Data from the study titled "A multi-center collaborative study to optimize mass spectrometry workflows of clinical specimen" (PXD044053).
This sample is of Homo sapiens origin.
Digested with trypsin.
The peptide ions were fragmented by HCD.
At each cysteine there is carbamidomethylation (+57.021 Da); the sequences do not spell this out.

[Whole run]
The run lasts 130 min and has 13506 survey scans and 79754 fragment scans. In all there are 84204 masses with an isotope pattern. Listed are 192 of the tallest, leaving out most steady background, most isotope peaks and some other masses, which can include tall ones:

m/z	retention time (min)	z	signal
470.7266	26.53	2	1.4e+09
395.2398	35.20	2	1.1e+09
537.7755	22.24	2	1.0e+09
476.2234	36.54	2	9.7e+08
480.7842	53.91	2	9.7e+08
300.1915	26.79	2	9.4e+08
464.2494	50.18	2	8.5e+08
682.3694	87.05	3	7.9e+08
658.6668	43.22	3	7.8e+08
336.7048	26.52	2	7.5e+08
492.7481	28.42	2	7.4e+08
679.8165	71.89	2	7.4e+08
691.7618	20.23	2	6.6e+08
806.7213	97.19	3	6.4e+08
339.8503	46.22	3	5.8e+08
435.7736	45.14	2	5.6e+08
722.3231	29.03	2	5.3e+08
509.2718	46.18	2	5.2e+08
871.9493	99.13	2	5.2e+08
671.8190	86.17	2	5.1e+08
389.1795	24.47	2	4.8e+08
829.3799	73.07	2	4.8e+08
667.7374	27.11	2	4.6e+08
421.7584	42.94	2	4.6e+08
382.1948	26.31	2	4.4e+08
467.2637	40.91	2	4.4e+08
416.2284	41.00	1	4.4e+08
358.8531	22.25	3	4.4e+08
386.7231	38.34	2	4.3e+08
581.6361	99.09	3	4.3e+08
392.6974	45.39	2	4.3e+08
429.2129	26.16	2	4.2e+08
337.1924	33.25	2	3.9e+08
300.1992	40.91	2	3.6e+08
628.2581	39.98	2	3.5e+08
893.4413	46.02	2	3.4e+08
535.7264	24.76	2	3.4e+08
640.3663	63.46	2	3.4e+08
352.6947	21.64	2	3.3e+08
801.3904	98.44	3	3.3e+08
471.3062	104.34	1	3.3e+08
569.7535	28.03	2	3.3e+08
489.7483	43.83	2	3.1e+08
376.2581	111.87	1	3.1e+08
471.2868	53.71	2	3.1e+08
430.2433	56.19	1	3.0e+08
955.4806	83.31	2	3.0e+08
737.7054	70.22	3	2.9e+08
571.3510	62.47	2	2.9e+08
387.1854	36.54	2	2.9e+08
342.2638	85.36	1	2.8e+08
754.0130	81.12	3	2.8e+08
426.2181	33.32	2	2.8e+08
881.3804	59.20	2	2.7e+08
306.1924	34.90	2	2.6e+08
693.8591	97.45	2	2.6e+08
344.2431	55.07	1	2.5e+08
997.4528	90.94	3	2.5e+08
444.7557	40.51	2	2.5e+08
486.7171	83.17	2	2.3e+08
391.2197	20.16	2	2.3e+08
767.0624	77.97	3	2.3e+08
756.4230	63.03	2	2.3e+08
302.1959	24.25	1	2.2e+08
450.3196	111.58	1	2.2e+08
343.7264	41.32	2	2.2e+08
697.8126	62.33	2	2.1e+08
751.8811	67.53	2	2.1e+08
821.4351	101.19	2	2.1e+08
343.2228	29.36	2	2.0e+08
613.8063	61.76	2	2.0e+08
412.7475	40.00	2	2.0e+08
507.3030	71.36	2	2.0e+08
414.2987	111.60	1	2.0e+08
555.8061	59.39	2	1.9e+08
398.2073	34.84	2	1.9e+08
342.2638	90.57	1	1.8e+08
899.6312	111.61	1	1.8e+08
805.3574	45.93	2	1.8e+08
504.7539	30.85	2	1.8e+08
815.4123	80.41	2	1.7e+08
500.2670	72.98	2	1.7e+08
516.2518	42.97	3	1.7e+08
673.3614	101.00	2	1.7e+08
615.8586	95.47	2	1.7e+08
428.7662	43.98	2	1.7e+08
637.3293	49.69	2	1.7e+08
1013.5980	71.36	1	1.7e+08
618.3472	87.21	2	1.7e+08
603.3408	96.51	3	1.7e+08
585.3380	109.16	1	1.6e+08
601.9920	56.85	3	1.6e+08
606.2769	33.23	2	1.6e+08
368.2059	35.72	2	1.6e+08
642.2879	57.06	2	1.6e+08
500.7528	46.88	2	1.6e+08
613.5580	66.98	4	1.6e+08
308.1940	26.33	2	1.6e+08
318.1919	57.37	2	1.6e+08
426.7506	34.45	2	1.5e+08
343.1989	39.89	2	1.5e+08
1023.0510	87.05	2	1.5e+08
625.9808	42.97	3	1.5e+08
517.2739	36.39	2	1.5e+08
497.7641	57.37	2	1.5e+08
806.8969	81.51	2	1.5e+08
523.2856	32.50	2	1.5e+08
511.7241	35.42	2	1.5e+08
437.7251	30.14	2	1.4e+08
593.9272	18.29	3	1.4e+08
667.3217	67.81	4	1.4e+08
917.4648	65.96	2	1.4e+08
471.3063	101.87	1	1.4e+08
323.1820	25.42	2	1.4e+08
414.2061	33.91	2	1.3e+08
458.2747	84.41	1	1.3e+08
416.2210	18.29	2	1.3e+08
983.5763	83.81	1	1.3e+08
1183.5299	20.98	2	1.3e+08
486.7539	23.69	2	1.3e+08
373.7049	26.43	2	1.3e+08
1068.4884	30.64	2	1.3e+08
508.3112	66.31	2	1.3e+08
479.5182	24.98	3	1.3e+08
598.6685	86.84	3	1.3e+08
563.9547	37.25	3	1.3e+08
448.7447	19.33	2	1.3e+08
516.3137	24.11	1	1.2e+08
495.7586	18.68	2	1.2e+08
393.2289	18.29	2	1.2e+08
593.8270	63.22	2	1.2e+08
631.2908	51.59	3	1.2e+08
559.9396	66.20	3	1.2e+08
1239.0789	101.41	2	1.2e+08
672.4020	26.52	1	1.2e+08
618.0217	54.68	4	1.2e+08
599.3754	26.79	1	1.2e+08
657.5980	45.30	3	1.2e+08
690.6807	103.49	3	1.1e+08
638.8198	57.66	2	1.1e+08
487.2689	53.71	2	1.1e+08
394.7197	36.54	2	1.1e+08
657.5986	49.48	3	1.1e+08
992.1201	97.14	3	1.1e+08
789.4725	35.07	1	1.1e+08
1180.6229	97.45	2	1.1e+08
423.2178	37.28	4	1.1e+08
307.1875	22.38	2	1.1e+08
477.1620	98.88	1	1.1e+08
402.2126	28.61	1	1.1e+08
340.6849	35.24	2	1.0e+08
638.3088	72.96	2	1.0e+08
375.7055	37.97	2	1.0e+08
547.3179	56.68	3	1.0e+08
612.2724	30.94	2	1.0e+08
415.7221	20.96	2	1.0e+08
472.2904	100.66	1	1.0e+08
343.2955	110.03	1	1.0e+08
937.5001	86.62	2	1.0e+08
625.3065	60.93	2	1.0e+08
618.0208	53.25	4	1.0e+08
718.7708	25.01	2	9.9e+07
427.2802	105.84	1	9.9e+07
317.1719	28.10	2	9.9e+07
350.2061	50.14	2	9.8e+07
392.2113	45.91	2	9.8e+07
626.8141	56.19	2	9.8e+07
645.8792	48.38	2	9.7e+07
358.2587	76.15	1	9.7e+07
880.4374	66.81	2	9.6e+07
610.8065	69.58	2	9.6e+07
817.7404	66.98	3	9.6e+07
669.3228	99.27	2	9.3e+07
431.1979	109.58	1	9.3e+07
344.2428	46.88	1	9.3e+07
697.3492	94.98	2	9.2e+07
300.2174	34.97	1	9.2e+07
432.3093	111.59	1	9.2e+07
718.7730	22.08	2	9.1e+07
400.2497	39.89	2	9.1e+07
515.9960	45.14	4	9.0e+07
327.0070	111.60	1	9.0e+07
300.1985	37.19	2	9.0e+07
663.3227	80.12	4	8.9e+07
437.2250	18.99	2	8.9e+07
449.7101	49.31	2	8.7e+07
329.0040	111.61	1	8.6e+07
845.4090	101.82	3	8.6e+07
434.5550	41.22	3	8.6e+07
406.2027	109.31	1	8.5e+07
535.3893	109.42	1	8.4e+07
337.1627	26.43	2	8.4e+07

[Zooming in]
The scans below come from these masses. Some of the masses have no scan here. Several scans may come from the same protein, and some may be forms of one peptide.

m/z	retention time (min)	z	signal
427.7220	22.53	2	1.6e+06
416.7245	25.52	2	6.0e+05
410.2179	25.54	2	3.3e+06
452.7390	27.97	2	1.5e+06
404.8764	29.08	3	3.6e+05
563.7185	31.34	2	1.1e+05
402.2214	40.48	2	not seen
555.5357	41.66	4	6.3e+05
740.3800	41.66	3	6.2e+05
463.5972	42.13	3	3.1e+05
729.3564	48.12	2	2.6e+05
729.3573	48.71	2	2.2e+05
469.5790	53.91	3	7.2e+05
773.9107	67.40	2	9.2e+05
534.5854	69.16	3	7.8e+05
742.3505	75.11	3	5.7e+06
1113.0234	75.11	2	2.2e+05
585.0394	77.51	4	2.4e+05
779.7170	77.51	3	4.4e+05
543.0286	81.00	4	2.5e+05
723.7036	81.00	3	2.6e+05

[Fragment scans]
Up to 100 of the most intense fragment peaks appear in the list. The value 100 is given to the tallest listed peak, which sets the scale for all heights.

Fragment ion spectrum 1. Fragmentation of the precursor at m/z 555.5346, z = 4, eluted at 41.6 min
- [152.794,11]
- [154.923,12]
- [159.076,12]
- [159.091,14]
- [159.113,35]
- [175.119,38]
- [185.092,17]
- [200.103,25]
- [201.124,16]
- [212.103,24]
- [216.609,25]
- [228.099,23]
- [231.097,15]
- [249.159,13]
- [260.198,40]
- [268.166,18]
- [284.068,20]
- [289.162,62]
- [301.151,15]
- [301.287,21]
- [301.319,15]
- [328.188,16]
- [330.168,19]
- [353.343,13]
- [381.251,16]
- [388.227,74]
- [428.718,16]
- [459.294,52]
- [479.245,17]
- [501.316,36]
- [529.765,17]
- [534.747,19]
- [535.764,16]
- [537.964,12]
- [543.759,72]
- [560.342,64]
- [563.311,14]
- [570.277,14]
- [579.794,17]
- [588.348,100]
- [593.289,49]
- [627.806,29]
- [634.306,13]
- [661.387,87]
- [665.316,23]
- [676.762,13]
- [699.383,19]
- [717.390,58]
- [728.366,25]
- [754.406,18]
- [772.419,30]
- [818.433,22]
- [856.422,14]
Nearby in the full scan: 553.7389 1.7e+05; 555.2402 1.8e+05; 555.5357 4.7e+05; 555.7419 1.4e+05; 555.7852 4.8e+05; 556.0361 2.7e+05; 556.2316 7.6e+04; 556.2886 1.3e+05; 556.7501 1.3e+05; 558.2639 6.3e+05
Peptide: PGLWHHQTEVSGTQTTAQLK, probability 99%
Protein: Neuronal cell adhesion molecule (NRCAM, Q92823)
Marked peaks: 159.091: immonium W, 260.198: y2, 268.166: b3, 301.151: internal TAQ, 330.168: internal TEV, 428.718: b7++, 459.294: y4, 479.245: b8++, 534.747: b9-H2O++, 543.759: b9++, 560.342: y5, 593.289: b10++, 627.806: b11-H2O++, 661.387: y6, 665.316: b12++, 728.366: b6, 772.419: y7-NH3, 856.422: b7

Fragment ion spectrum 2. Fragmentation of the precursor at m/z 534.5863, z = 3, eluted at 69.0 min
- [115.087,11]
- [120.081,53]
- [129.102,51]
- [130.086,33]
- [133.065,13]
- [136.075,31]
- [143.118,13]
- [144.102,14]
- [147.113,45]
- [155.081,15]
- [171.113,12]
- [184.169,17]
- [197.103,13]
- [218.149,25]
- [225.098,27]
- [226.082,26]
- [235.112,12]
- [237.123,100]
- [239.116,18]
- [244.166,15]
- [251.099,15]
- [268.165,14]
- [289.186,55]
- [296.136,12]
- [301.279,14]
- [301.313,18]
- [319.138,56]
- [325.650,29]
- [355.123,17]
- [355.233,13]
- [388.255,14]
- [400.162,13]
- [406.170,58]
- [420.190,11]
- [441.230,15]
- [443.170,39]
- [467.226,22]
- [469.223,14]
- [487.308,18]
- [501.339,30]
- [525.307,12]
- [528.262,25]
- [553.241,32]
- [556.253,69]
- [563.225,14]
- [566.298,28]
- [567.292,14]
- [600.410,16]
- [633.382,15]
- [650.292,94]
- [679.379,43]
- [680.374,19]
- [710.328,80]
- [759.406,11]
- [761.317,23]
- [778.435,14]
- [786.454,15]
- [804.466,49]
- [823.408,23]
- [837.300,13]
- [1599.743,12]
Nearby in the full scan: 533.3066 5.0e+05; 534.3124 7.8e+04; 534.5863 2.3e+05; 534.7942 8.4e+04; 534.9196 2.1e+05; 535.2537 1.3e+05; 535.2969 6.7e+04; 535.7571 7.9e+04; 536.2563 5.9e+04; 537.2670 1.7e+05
Peptide: THGM(ox)LPGLEPFSHY, probability 99%
Protein: Neuronal cell adhesion molecule (NRCAM, Q92823)
Marked peaks: 120.081: immonium F, 136.075: immonium Y, 239.116: b2, 268.165: internal LPG, 296.136: b3, 319.138: y2, 325.650: y5++, 406.170: y3, 443.170: b4, 528.262: a5, 553.241: y4, 556.253: b5, 650.292: y5, 710.328: b7, 761.317: y6-H2O, 823.408: b8

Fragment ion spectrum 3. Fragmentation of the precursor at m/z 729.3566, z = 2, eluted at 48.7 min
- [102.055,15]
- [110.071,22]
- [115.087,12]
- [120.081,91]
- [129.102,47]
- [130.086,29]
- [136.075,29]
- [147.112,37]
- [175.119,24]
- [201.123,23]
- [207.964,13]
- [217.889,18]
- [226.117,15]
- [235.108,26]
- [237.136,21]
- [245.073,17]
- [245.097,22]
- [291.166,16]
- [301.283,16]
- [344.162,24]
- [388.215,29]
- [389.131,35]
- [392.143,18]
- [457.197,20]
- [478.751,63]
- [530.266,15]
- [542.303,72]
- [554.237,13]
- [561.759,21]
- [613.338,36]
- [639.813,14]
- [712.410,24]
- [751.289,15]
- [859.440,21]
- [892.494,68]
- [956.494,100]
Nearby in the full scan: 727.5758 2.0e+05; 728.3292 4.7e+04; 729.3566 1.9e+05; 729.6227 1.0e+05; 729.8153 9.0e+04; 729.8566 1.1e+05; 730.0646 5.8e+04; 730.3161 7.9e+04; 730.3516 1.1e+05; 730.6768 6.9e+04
Peptide: SGEDLPM(ox)VAPGNVR, probability 99%
Protein: Neuronal cell adhesion molecule (NRCAM, Q92823)
Marked peaks: 102.055: immonium E, 175.119: y1, 226.117: internal APG, 344.162: internal PM(ox)V, 389.131: b4, 478.751: y9++, 542.303: y5, 613.338: y6, 712.410: y7, 859.440: y8, 892.494: y9-CH4SO, 956.494: y9

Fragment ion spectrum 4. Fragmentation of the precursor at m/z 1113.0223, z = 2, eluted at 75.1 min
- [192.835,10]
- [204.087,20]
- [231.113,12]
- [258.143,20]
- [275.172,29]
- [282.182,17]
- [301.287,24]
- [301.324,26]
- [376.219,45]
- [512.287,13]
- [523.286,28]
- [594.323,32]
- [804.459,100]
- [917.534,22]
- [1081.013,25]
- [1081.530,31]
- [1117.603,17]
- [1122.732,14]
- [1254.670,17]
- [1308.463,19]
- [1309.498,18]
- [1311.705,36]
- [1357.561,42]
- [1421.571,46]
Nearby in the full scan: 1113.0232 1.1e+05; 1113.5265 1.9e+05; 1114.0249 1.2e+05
Peptide: GDTFSCM(ox)VGHEALPLAFTQK, probability 90%
Protein: Immunoglobulin heavy constant alpha 1 (IGHA1, P01876)
Marked peaks: 258.143: y2-NH3, 275.172: y2, 282.182: internal ALP, 376.219: y3, 523.286: y4, 594.323: y5, 804.459: y7, 917.534: y8, 1081.013: prec-CH4SO++, 1254.670: y11, 1311.705: y12, 1421.571: b13

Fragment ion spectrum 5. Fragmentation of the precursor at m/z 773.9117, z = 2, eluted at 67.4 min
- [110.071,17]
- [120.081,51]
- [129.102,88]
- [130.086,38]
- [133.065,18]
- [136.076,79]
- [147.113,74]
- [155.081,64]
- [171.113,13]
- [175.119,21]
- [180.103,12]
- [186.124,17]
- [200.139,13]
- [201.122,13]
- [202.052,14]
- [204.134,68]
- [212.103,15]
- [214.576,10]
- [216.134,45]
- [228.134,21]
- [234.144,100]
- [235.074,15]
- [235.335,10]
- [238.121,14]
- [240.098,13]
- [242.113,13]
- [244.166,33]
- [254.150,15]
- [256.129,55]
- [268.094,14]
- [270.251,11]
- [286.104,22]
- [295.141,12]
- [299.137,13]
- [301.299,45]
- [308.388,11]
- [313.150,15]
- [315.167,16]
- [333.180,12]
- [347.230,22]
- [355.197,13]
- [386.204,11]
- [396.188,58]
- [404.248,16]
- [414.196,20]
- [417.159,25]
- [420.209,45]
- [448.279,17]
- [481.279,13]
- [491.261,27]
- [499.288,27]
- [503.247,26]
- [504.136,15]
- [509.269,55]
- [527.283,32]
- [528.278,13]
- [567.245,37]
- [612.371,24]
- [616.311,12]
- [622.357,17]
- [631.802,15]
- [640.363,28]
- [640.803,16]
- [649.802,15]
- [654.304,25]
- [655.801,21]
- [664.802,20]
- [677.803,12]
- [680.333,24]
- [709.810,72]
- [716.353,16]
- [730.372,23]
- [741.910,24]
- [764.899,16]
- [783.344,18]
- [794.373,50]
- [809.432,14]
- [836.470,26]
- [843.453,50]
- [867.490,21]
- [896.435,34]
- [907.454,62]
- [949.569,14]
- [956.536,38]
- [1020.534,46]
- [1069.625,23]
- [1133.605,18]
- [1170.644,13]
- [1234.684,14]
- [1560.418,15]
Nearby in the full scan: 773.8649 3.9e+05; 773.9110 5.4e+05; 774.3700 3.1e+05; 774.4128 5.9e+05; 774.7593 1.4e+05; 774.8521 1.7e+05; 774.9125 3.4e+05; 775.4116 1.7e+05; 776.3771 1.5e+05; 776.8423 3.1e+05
Peptide: PGTGTLIINIM(ox)SEGK, probability 99%
Protein: Neuronal cell adhesion molecule (NRCAM, Q92823)
Marked peaks: 129.102: y1-H2O, 130.086: y1-NH3, 147.113: y1, 155.081: b2, 186.124: y2-H2O, 204.134: y2, 228.134: a3, 238.121: b3-H2O, 256.129: b3, 295.141: b4-H2O, 313.150: b4, 315.167: y3-H2O, 333.180: y3, 386.204: a5, 396.188: b5-H2O, 414.196: b5, 420.209: y4, 499.288: a6, 503.247: y5-CH4SO, 509.269: b6-H2O, 527.283: b6, 567.245: y5, 612.371: a7, 622.357: b7-H2O, 640.363: b7, 680.333: y6, 730.372: y7-CH4SO, 741.910: prec-CH4SO++, 764.899: prec-H2O++, 794.373: y7, 843.453: y8-CH4SO, 867.490: b9, 907.454: y8, 956.536: y9-CH4SO, 1020.534: y9, 1069.625: y10-CH4SO, 1133.605: y10, 1234.684: y11

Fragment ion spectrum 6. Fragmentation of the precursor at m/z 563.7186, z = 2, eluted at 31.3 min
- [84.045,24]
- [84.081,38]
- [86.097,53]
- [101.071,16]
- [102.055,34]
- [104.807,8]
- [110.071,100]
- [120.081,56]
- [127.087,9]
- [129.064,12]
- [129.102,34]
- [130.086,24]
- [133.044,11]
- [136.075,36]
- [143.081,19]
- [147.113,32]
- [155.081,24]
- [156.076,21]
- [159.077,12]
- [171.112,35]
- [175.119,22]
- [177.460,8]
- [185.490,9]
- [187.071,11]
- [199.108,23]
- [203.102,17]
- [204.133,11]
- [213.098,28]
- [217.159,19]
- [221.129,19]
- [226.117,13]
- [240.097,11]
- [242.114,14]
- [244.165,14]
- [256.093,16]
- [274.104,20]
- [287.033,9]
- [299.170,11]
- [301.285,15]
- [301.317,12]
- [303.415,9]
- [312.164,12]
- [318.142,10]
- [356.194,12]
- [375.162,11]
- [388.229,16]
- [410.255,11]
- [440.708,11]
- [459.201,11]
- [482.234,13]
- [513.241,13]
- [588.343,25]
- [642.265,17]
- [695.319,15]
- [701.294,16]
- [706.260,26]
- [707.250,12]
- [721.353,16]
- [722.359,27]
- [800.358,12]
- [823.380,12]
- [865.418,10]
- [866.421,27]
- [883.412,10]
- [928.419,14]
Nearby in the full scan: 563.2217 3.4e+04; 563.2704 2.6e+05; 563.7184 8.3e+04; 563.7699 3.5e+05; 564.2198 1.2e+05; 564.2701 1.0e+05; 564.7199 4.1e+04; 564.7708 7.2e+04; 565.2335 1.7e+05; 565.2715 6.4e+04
Peptide: GDTFSCM(ox)VGH, probability 85%
Protein: Immunoglobulin heavy constant alpha 1 (IGHA1, P01876)
Marked peaks: 110.071: immonium H, 120.081: immonium F, 133.044: immonium C(cam), 156.076: y1, 213.098: y2, 256.093: b3-H2O, 274.104: b3, 312.164: y3, 459.201: y4, 642.265: y6-CH4SO, 706.260: y6

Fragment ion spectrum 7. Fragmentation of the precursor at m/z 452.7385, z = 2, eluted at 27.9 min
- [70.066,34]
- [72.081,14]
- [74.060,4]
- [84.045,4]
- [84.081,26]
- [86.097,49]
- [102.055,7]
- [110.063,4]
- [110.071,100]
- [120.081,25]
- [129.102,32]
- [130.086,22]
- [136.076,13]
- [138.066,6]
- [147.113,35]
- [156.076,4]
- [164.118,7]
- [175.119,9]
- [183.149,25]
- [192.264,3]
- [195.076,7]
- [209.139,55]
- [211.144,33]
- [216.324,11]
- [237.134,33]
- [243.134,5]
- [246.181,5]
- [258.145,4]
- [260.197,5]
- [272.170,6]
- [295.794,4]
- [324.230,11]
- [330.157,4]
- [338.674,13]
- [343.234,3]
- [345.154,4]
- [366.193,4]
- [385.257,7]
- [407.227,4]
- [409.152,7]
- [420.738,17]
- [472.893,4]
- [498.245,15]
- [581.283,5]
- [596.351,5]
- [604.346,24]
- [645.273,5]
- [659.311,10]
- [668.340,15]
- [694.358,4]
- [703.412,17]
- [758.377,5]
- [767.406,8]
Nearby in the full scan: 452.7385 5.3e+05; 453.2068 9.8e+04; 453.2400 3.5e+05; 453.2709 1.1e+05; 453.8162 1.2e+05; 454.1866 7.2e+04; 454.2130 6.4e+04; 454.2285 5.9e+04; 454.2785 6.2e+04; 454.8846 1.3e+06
Peptide: HVFNM(ox)LK, probability 99%
Protein: Amyloid-beta precursor protein (APP, P05067)
Marked peaks: 72.081: immonium V, 84.081: immonium K-NH3, 86.097: immonium L/I, 110.071: immonium H, 120.081: immonium F, 129.102: y1-H2O, 130.086: y1-NH3, 147.113: y1, 209.139: a2, 237.134: b2, 260.197: y2, 343.234: y3-CH4SO, 366.193: b3-H2O, 407.227: y3, 409.152: internal FNM(ox), 420.738: prec-CH4SO++, 498.245: b4, 581.283: b5-CH4SO, 604.346: y5-CH4SO, 645.273: b5, 668.340: y5, 703.412: y6-CH4SO, 758.377: b6, 767.406: y6

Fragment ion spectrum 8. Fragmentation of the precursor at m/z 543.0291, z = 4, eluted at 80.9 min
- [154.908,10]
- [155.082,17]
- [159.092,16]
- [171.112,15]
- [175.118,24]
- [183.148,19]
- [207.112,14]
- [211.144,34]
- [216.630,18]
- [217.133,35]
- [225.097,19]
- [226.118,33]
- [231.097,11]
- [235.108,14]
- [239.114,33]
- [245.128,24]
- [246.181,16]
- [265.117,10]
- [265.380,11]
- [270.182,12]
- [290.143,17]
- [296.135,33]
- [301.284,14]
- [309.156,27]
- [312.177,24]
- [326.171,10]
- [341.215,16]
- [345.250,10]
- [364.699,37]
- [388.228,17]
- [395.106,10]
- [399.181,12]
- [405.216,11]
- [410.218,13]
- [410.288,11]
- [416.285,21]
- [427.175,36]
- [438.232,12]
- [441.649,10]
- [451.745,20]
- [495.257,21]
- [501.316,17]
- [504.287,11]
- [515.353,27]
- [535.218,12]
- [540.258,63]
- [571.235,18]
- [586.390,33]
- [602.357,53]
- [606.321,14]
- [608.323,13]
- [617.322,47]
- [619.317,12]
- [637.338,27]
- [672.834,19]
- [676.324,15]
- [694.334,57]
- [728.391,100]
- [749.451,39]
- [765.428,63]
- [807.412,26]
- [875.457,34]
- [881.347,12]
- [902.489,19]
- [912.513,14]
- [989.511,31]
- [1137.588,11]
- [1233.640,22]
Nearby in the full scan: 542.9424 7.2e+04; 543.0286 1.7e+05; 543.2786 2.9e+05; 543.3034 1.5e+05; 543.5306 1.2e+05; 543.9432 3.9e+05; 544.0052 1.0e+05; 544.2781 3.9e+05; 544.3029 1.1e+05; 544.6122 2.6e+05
Peptide: THGMLPGLEPFSHYTLNVR, probability 99%
Protein: Neuronal cell adhesion molecule (NRCAM, Q92823)
Marked peaks: 175.118: y1, 239.114: b2, 296.135: b3, 388.228: y3, 399.181: a4, 427.175: b4, 451.745: y7++, 495.257: y8++, 501.316: y4, 540.258: b5, 602.357: y5, 608.323: y10-H2O++, 617.322: y10++, 672.834: y11-H2O++, 676.324: b7-H2O, 694.334: b7, 765.428: y6, 807.412: b8, 902.489: y7, 989.511: y8, 1233.640: y10
Probably co-isolated: EDPQTFYYAVAVVK/3 at m/z 543.94, with 246.181: y2, 345.250: y3, 416.285: y4, 515.353: y5, 571.235: b5, 586.390: y6, 749.451: y7, 912.513: y8

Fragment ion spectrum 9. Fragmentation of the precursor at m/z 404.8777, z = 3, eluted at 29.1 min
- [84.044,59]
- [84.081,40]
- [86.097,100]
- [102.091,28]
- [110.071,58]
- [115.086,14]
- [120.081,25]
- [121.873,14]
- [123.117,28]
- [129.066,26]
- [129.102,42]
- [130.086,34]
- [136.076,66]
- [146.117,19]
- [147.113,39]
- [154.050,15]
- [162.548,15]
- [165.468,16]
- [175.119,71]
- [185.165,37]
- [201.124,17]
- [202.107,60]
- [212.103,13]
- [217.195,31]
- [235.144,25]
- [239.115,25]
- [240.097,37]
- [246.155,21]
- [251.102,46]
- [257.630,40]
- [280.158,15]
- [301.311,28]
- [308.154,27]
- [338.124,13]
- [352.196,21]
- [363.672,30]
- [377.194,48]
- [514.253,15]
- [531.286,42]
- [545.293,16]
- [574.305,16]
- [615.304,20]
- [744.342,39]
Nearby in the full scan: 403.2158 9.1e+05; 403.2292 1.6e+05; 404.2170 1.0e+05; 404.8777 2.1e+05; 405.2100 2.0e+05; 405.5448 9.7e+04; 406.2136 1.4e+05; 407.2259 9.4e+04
Peptide: QQLVETHMAR, probability 99%
Protein: Amyloid-beta precursor protein (APP, P05067)
Marked peaks: 84.044: immonium E-H2O, 86.097: immonium L/I, 110.071: immonium H, 175.119: y1, 239.115: b2-H2O, 240.097: b2-NH3, 246.155: y2, 257.630: y4++, 308.154: y5++, 352.196: b3-H2O, 363.672: y6-H2O++, 377.194: y3, 514.253: y4, 615.304: y5, 744.342: y6

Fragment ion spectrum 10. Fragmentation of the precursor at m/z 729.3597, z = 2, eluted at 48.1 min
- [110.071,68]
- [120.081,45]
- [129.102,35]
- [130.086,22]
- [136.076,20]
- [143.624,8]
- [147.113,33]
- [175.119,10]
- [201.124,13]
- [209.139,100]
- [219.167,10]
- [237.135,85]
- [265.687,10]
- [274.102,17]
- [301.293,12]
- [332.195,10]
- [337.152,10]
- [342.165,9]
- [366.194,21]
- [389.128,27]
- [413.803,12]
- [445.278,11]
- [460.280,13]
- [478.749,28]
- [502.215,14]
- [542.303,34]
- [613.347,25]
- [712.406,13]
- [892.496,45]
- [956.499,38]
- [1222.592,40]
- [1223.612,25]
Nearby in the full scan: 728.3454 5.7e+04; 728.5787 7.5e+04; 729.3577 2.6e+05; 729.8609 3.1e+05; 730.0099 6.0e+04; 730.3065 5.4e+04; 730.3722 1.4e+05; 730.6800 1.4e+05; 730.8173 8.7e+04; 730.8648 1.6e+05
Same precursor as scan 3. Recurring here: scan 3's b4, y1, y5, y6, y7, y9 and y9++.
Peptide: SGEDLPM(ox)VAPGNVR, probability 95%
Protein: Neuronal cell adhesion molecule (NRCAM, Q92823)
Marked peaks: 175.119: y1, 274.102: b3, 389.128: b4, 478.749: y9++, 502.215: b5, 542.303: y5, 613.347: y6, 712.406: y7, 892.496: y9-CH4SO, 956.499: y9

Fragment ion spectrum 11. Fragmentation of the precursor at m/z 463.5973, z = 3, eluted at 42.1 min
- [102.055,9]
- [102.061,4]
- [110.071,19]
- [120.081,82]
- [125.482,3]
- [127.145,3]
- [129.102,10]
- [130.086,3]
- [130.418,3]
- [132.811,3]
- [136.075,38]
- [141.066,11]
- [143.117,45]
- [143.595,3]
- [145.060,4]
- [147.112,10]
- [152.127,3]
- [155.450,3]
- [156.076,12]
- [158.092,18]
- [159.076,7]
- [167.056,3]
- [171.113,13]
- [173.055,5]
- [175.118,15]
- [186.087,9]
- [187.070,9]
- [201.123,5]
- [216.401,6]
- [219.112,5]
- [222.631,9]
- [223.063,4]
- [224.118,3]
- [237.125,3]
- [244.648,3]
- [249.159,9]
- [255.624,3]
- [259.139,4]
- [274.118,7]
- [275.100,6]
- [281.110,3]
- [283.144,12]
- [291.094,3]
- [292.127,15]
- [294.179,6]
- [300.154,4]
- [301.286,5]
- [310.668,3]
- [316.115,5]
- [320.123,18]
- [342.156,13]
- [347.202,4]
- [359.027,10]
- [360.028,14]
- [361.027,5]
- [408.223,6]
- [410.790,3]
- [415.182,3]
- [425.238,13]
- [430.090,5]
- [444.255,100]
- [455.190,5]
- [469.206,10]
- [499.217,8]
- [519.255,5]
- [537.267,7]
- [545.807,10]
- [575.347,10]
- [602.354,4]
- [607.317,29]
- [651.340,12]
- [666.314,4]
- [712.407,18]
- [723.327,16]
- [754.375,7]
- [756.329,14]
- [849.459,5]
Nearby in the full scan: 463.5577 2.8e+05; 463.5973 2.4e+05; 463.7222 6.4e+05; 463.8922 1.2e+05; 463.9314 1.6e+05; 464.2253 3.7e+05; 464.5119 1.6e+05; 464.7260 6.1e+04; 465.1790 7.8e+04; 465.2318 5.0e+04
Peptide: NALGAIHHTISVR, probability 90%
Protein: Neuronal cell adhesion molecule (NRCAM, Q92823)
Marked peaks: 110.071: immonium H, 158.092: a2, 175.118: y1, 186.087: b2, 425.238: y7++, 545.807: y10++, 575.347: y5, 602.354: y11++, 712.407: y6, 849.459: y7

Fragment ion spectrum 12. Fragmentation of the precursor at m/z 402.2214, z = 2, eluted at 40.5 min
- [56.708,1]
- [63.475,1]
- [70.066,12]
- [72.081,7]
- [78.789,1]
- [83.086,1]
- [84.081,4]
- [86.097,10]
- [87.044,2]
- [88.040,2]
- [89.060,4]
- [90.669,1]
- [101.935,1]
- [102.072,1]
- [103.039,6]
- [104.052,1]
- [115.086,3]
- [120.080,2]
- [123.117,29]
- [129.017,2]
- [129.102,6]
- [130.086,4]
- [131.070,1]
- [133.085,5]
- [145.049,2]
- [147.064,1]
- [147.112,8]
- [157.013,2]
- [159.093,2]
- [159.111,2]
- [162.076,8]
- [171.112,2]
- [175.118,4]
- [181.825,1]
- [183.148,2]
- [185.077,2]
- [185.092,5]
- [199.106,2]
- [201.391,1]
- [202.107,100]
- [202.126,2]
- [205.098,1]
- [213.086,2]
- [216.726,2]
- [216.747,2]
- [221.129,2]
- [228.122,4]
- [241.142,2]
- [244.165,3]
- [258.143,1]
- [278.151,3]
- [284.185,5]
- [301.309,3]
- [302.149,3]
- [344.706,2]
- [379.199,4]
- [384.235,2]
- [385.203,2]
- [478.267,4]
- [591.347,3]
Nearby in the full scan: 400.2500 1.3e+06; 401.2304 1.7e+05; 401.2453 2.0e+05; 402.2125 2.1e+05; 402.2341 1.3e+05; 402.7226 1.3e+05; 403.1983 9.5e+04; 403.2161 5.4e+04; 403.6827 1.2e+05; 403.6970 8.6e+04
Peptide: DPLVTMK, probability 95%
Protein: Neuronal cell adhesion molecule (NRCAM, Q92823)
Marked peaks: 70.066: immonium P, 72.081: immonium V, 84.081: immonium K-NH3, 86.097: immonium L/I, 88.040: a1, 104.052: immonium M, 129.102: y1-H2O, 130.086: y1-NH3, 147.112: y1, 185.092: a2, 213.086: b2, 278.151: y2, 344.706: y6++, 379.199: y3, 478.267: y4, 591.347: y5

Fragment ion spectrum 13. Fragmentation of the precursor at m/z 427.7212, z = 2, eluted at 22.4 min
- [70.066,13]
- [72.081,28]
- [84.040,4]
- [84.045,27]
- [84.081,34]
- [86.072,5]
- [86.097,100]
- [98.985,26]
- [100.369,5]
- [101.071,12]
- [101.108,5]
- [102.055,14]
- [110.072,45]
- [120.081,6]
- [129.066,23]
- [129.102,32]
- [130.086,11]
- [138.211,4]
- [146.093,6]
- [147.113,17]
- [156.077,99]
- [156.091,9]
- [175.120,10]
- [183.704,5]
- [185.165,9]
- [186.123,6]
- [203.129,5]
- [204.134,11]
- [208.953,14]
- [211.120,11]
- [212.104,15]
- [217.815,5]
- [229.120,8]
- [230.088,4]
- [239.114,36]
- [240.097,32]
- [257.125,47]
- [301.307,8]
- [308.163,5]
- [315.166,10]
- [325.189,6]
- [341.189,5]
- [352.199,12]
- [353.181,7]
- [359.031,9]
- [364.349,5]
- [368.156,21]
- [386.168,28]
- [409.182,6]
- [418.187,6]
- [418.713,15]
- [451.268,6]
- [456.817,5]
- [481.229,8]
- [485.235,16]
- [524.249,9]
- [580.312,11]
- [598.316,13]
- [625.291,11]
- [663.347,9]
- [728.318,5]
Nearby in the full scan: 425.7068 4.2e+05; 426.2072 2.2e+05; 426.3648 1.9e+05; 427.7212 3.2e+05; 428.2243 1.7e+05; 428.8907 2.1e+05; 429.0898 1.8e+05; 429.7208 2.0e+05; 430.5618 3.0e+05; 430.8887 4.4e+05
Peptide: QQLVETH, probability 98%
Protein: Amyloid-beta precursor protein (APP, P05067) (or a close relative)
Marked peaks: 72.081: immonium V, 84.045: immonium E-H2O, 86.097: immonium L/I, 101.071: a1, 102.055: immonium E, 110.072: immonium H, 156.077: y1, 229.120: internal VE, 239.114: b2-H2O, 240.097: b2-NH3, 257.125: b2, 352.199: b3-H2O, 353.181: b3-NH3, 368.156: y3-H2O, 386.168: y3, 418.713: prec-H2O++, 451.268: b4-H2O, 485.235: y4, 580.312: b5-H2O, 598.316: b5

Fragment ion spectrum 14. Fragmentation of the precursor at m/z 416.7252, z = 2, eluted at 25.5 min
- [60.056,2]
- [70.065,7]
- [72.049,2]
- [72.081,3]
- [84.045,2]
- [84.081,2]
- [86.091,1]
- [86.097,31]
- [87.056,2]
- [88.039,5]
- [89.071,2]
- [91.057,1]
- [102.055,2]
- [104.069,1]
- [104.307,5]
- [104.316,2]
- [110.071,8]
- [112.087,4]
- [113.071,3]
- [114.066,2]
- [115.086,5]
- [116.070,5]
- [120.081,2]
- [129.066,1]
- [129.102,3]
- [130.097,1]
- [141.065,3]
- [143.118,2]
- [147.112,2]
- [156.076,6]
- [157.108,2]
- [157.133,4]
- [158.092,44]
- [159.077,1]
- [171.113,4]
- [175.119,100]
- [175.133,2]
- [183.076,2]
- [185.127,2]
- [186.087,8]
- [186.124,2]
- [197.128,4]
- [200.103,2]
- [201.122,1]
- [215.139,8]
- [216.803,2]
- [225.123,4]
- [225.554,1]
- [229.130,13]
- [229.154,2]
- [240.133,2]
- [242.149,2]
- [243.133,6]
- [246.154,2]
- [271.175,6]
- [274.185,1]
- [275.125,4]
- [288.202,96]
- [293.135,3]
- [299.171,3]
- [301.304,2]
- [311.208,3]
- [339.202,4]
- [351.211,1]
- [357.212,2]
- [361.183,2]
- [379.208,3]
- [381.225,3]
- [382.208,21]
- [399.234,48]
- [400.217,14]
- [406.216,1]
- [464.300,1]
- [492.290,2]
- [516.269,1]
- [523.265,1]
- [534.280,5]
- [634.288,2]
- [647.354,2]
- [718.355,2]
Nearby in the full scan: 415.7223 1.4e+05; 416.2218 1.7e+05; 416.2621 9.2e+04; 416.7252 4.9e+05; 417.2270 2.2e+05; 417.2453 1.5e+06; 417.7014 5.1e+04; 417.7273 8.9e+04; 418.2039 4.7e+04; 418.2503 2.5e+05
Peptide: NALGAIHH, probability 35%
Protein: Neuronal cell adhesion molecule (NRCAM, Q92823), if the peptide is right
Marked peaks: 86.097: immonium L/I, 87.056: a1, 110.071: immonium H, 156.076: y1, 158.092: a2, 186.087: b2, 242.149: internal ALG, 271.175: a3, 275.125: y2-H2O, 293.135: y2, 299.171: b3, 379.208: internal GAIH, 406.216: y3, 534.280: y5, 647.354: y6

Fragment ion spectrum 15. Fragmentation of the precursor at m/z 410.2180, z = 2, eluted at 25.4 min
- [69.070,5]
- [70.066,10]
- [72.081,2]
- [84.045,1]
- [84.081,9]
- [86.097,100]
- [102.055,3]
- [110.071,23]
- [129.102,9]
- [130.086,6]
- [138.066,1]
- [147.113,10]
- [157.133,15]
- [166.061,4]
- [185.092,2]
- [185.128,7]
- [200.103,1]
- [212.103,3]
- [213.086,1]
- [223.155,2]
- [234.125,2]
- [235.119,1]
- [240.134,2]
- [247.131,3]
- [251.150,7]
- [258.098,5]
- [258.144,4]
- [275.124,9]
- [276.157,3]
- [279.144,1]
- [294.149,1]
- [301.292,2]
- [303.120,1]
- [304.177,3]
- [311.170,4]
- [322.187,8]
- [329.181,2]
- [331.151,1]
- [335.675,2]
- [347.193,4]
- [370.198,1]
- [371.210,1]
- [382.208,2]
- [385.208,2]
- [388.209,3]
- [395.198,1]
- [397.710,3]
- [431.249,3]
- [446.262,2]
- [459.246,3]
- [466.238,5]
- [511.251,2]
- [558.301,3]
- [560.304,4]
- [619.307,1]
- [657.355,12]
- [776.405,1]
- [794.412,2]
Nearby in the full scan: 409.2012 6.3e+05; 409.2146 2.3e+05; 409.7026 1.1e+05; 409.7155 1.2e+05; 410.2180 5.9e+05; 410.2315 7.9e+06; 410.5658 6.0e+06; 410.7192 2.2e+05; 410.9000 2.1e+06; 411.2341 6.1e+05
Peptide: DPLVTM(ox)K, probability 35%
Protein: Neuronal cell adhesion molecule (NRCAM, Q92823), if the peptide is right
Marked peaks: 70.066: immonium P, 72.081: immonium V, 84.081: immonium K-NH3, 86.097: immonium L/I, 129.102: y1-H2O, 130.086: y1-NH3, 147.113: y1, 185.092: a2, 213.086: b2, 294.149: y2, 304.177: y5++, 395.198: y3

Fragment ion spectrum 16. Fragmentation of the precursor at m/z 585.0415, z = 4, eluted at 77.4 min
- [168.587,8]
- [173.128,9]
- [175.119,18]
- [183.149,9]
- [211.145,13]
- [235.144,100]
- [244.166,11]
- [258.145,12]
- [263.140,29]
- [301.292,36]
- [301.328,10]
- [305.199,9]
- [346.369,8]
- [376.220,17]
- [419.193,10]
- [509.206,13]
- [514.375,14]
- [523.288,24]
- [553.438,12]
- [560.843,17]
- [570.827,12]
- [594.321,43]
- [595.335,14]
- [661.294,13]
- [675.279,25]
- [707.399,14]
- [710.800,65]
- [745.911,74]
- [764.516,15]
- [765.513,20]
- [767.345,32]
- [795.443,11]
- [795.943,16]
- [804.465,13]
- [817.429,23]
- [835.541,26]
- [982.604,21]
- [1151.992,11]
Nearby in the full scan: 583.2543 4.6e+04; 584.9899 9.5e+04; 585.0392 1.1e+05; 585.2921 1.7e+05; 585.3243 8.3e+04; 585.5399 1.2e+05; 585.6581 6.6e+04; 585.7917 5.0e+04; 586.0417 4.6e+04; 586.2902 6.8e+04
Compared with scan 4, the neutral mass is about 112.11 Da heavier. Recurring here: that scan's y3, y4, y5 and y7.
Peptide: KGDTFSCMVGHEALPLAFTQK, probability 90%
Protein: Immunoglobulin heavy constant alpha 1 (IGHA1, P01876)
Marked peaks: 258.145: y2-NH3, 376.220: y3, 523.288: y4, 594.321: y5, 675.279: b12++, 707.399: y6, 710.800: b13++, 767.345: b14++, 804.465: y7

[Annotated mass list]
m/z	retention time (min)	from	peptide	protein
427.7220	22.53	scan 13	QQLVETH	APP (or a close relative)
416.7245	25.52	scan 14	NALGAIHH (only a guess)	NRCAM, if the peptide is right
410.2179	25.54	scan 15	DPLVTM(ox)K (only a guess)	NRCAM, if the peptide is right
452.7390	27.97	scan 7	HVFNM(ox)LK	APP
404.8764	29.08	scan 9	QQLVETHMAR	APP
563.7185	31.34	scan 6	GDTFSCM(ox)VGH	IGHA1
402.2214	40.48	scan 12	DPLVTMK	NRCAM
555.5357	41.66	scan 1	PGLWHHQTEVSGTQTTAQLK	NRCAM
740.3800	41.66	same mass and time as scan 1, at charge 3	PGLWHHQTEVSGTQTTAQLK	NRCAM
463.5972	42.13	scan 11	NALGAIHHTISVR	NRCAM
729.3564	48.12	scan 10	SGEDLPM(ox)VAPGNVR	NRCAM
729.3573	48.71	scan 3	SGEDLPM(ox)VAPGNVR	NRCAM
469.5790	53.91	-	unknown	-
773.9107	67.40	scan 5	PGTGTLIINIM(ox)SEGK	NRCAM
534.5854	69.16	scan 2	THGM(ox)LPGLEPFSHY	NRCAM
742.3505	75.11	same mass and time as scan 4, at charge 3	GDTFSCM(ox)VGHEALPLAFTQK	IGHA1
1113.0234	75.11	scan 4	GDTFSCM(ox)VGHEALPLAFTQK	IGHA1
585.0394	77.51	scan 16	KGDTFSCMVGHEALPLAFTQK	IGHA1
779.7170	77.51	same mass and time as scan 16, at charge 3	KGDTFSCMVGHEALPLAFTQK	IGHA1
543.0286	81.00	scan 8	THGMLPGLEPFSHYTLNVR	NRCAM
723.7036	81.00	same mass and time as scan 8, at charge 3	THGMLPGLEPFSHYTLNVR	NRCAM

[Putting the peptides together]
- Scans 1, 2, 3, 5, 8, 10, 11 and 12: 7 peptides of Neuronal cell adhesion molecule (NRCAM, Q92823). These scans cover residues 92-113, 344-356, 691-710, 840-853 and 911-929 of its 1304 residues. Scans 14 and 15 may belong here too.
- Scans 4, 6 and 16: 3 peptides of Immunoglobulin heavy constant alpha 1 (IGHA1, P01876). These scans cover residues 307-327 of its 398 residues.
- Scans 7, 9 and 13: 3 peptides of Amyloid-beta precursor protein (APP, P05067). These scans cover residues 451-460 and 489-495 of its 770 residues. 1 of the peptides could also come from a close relative.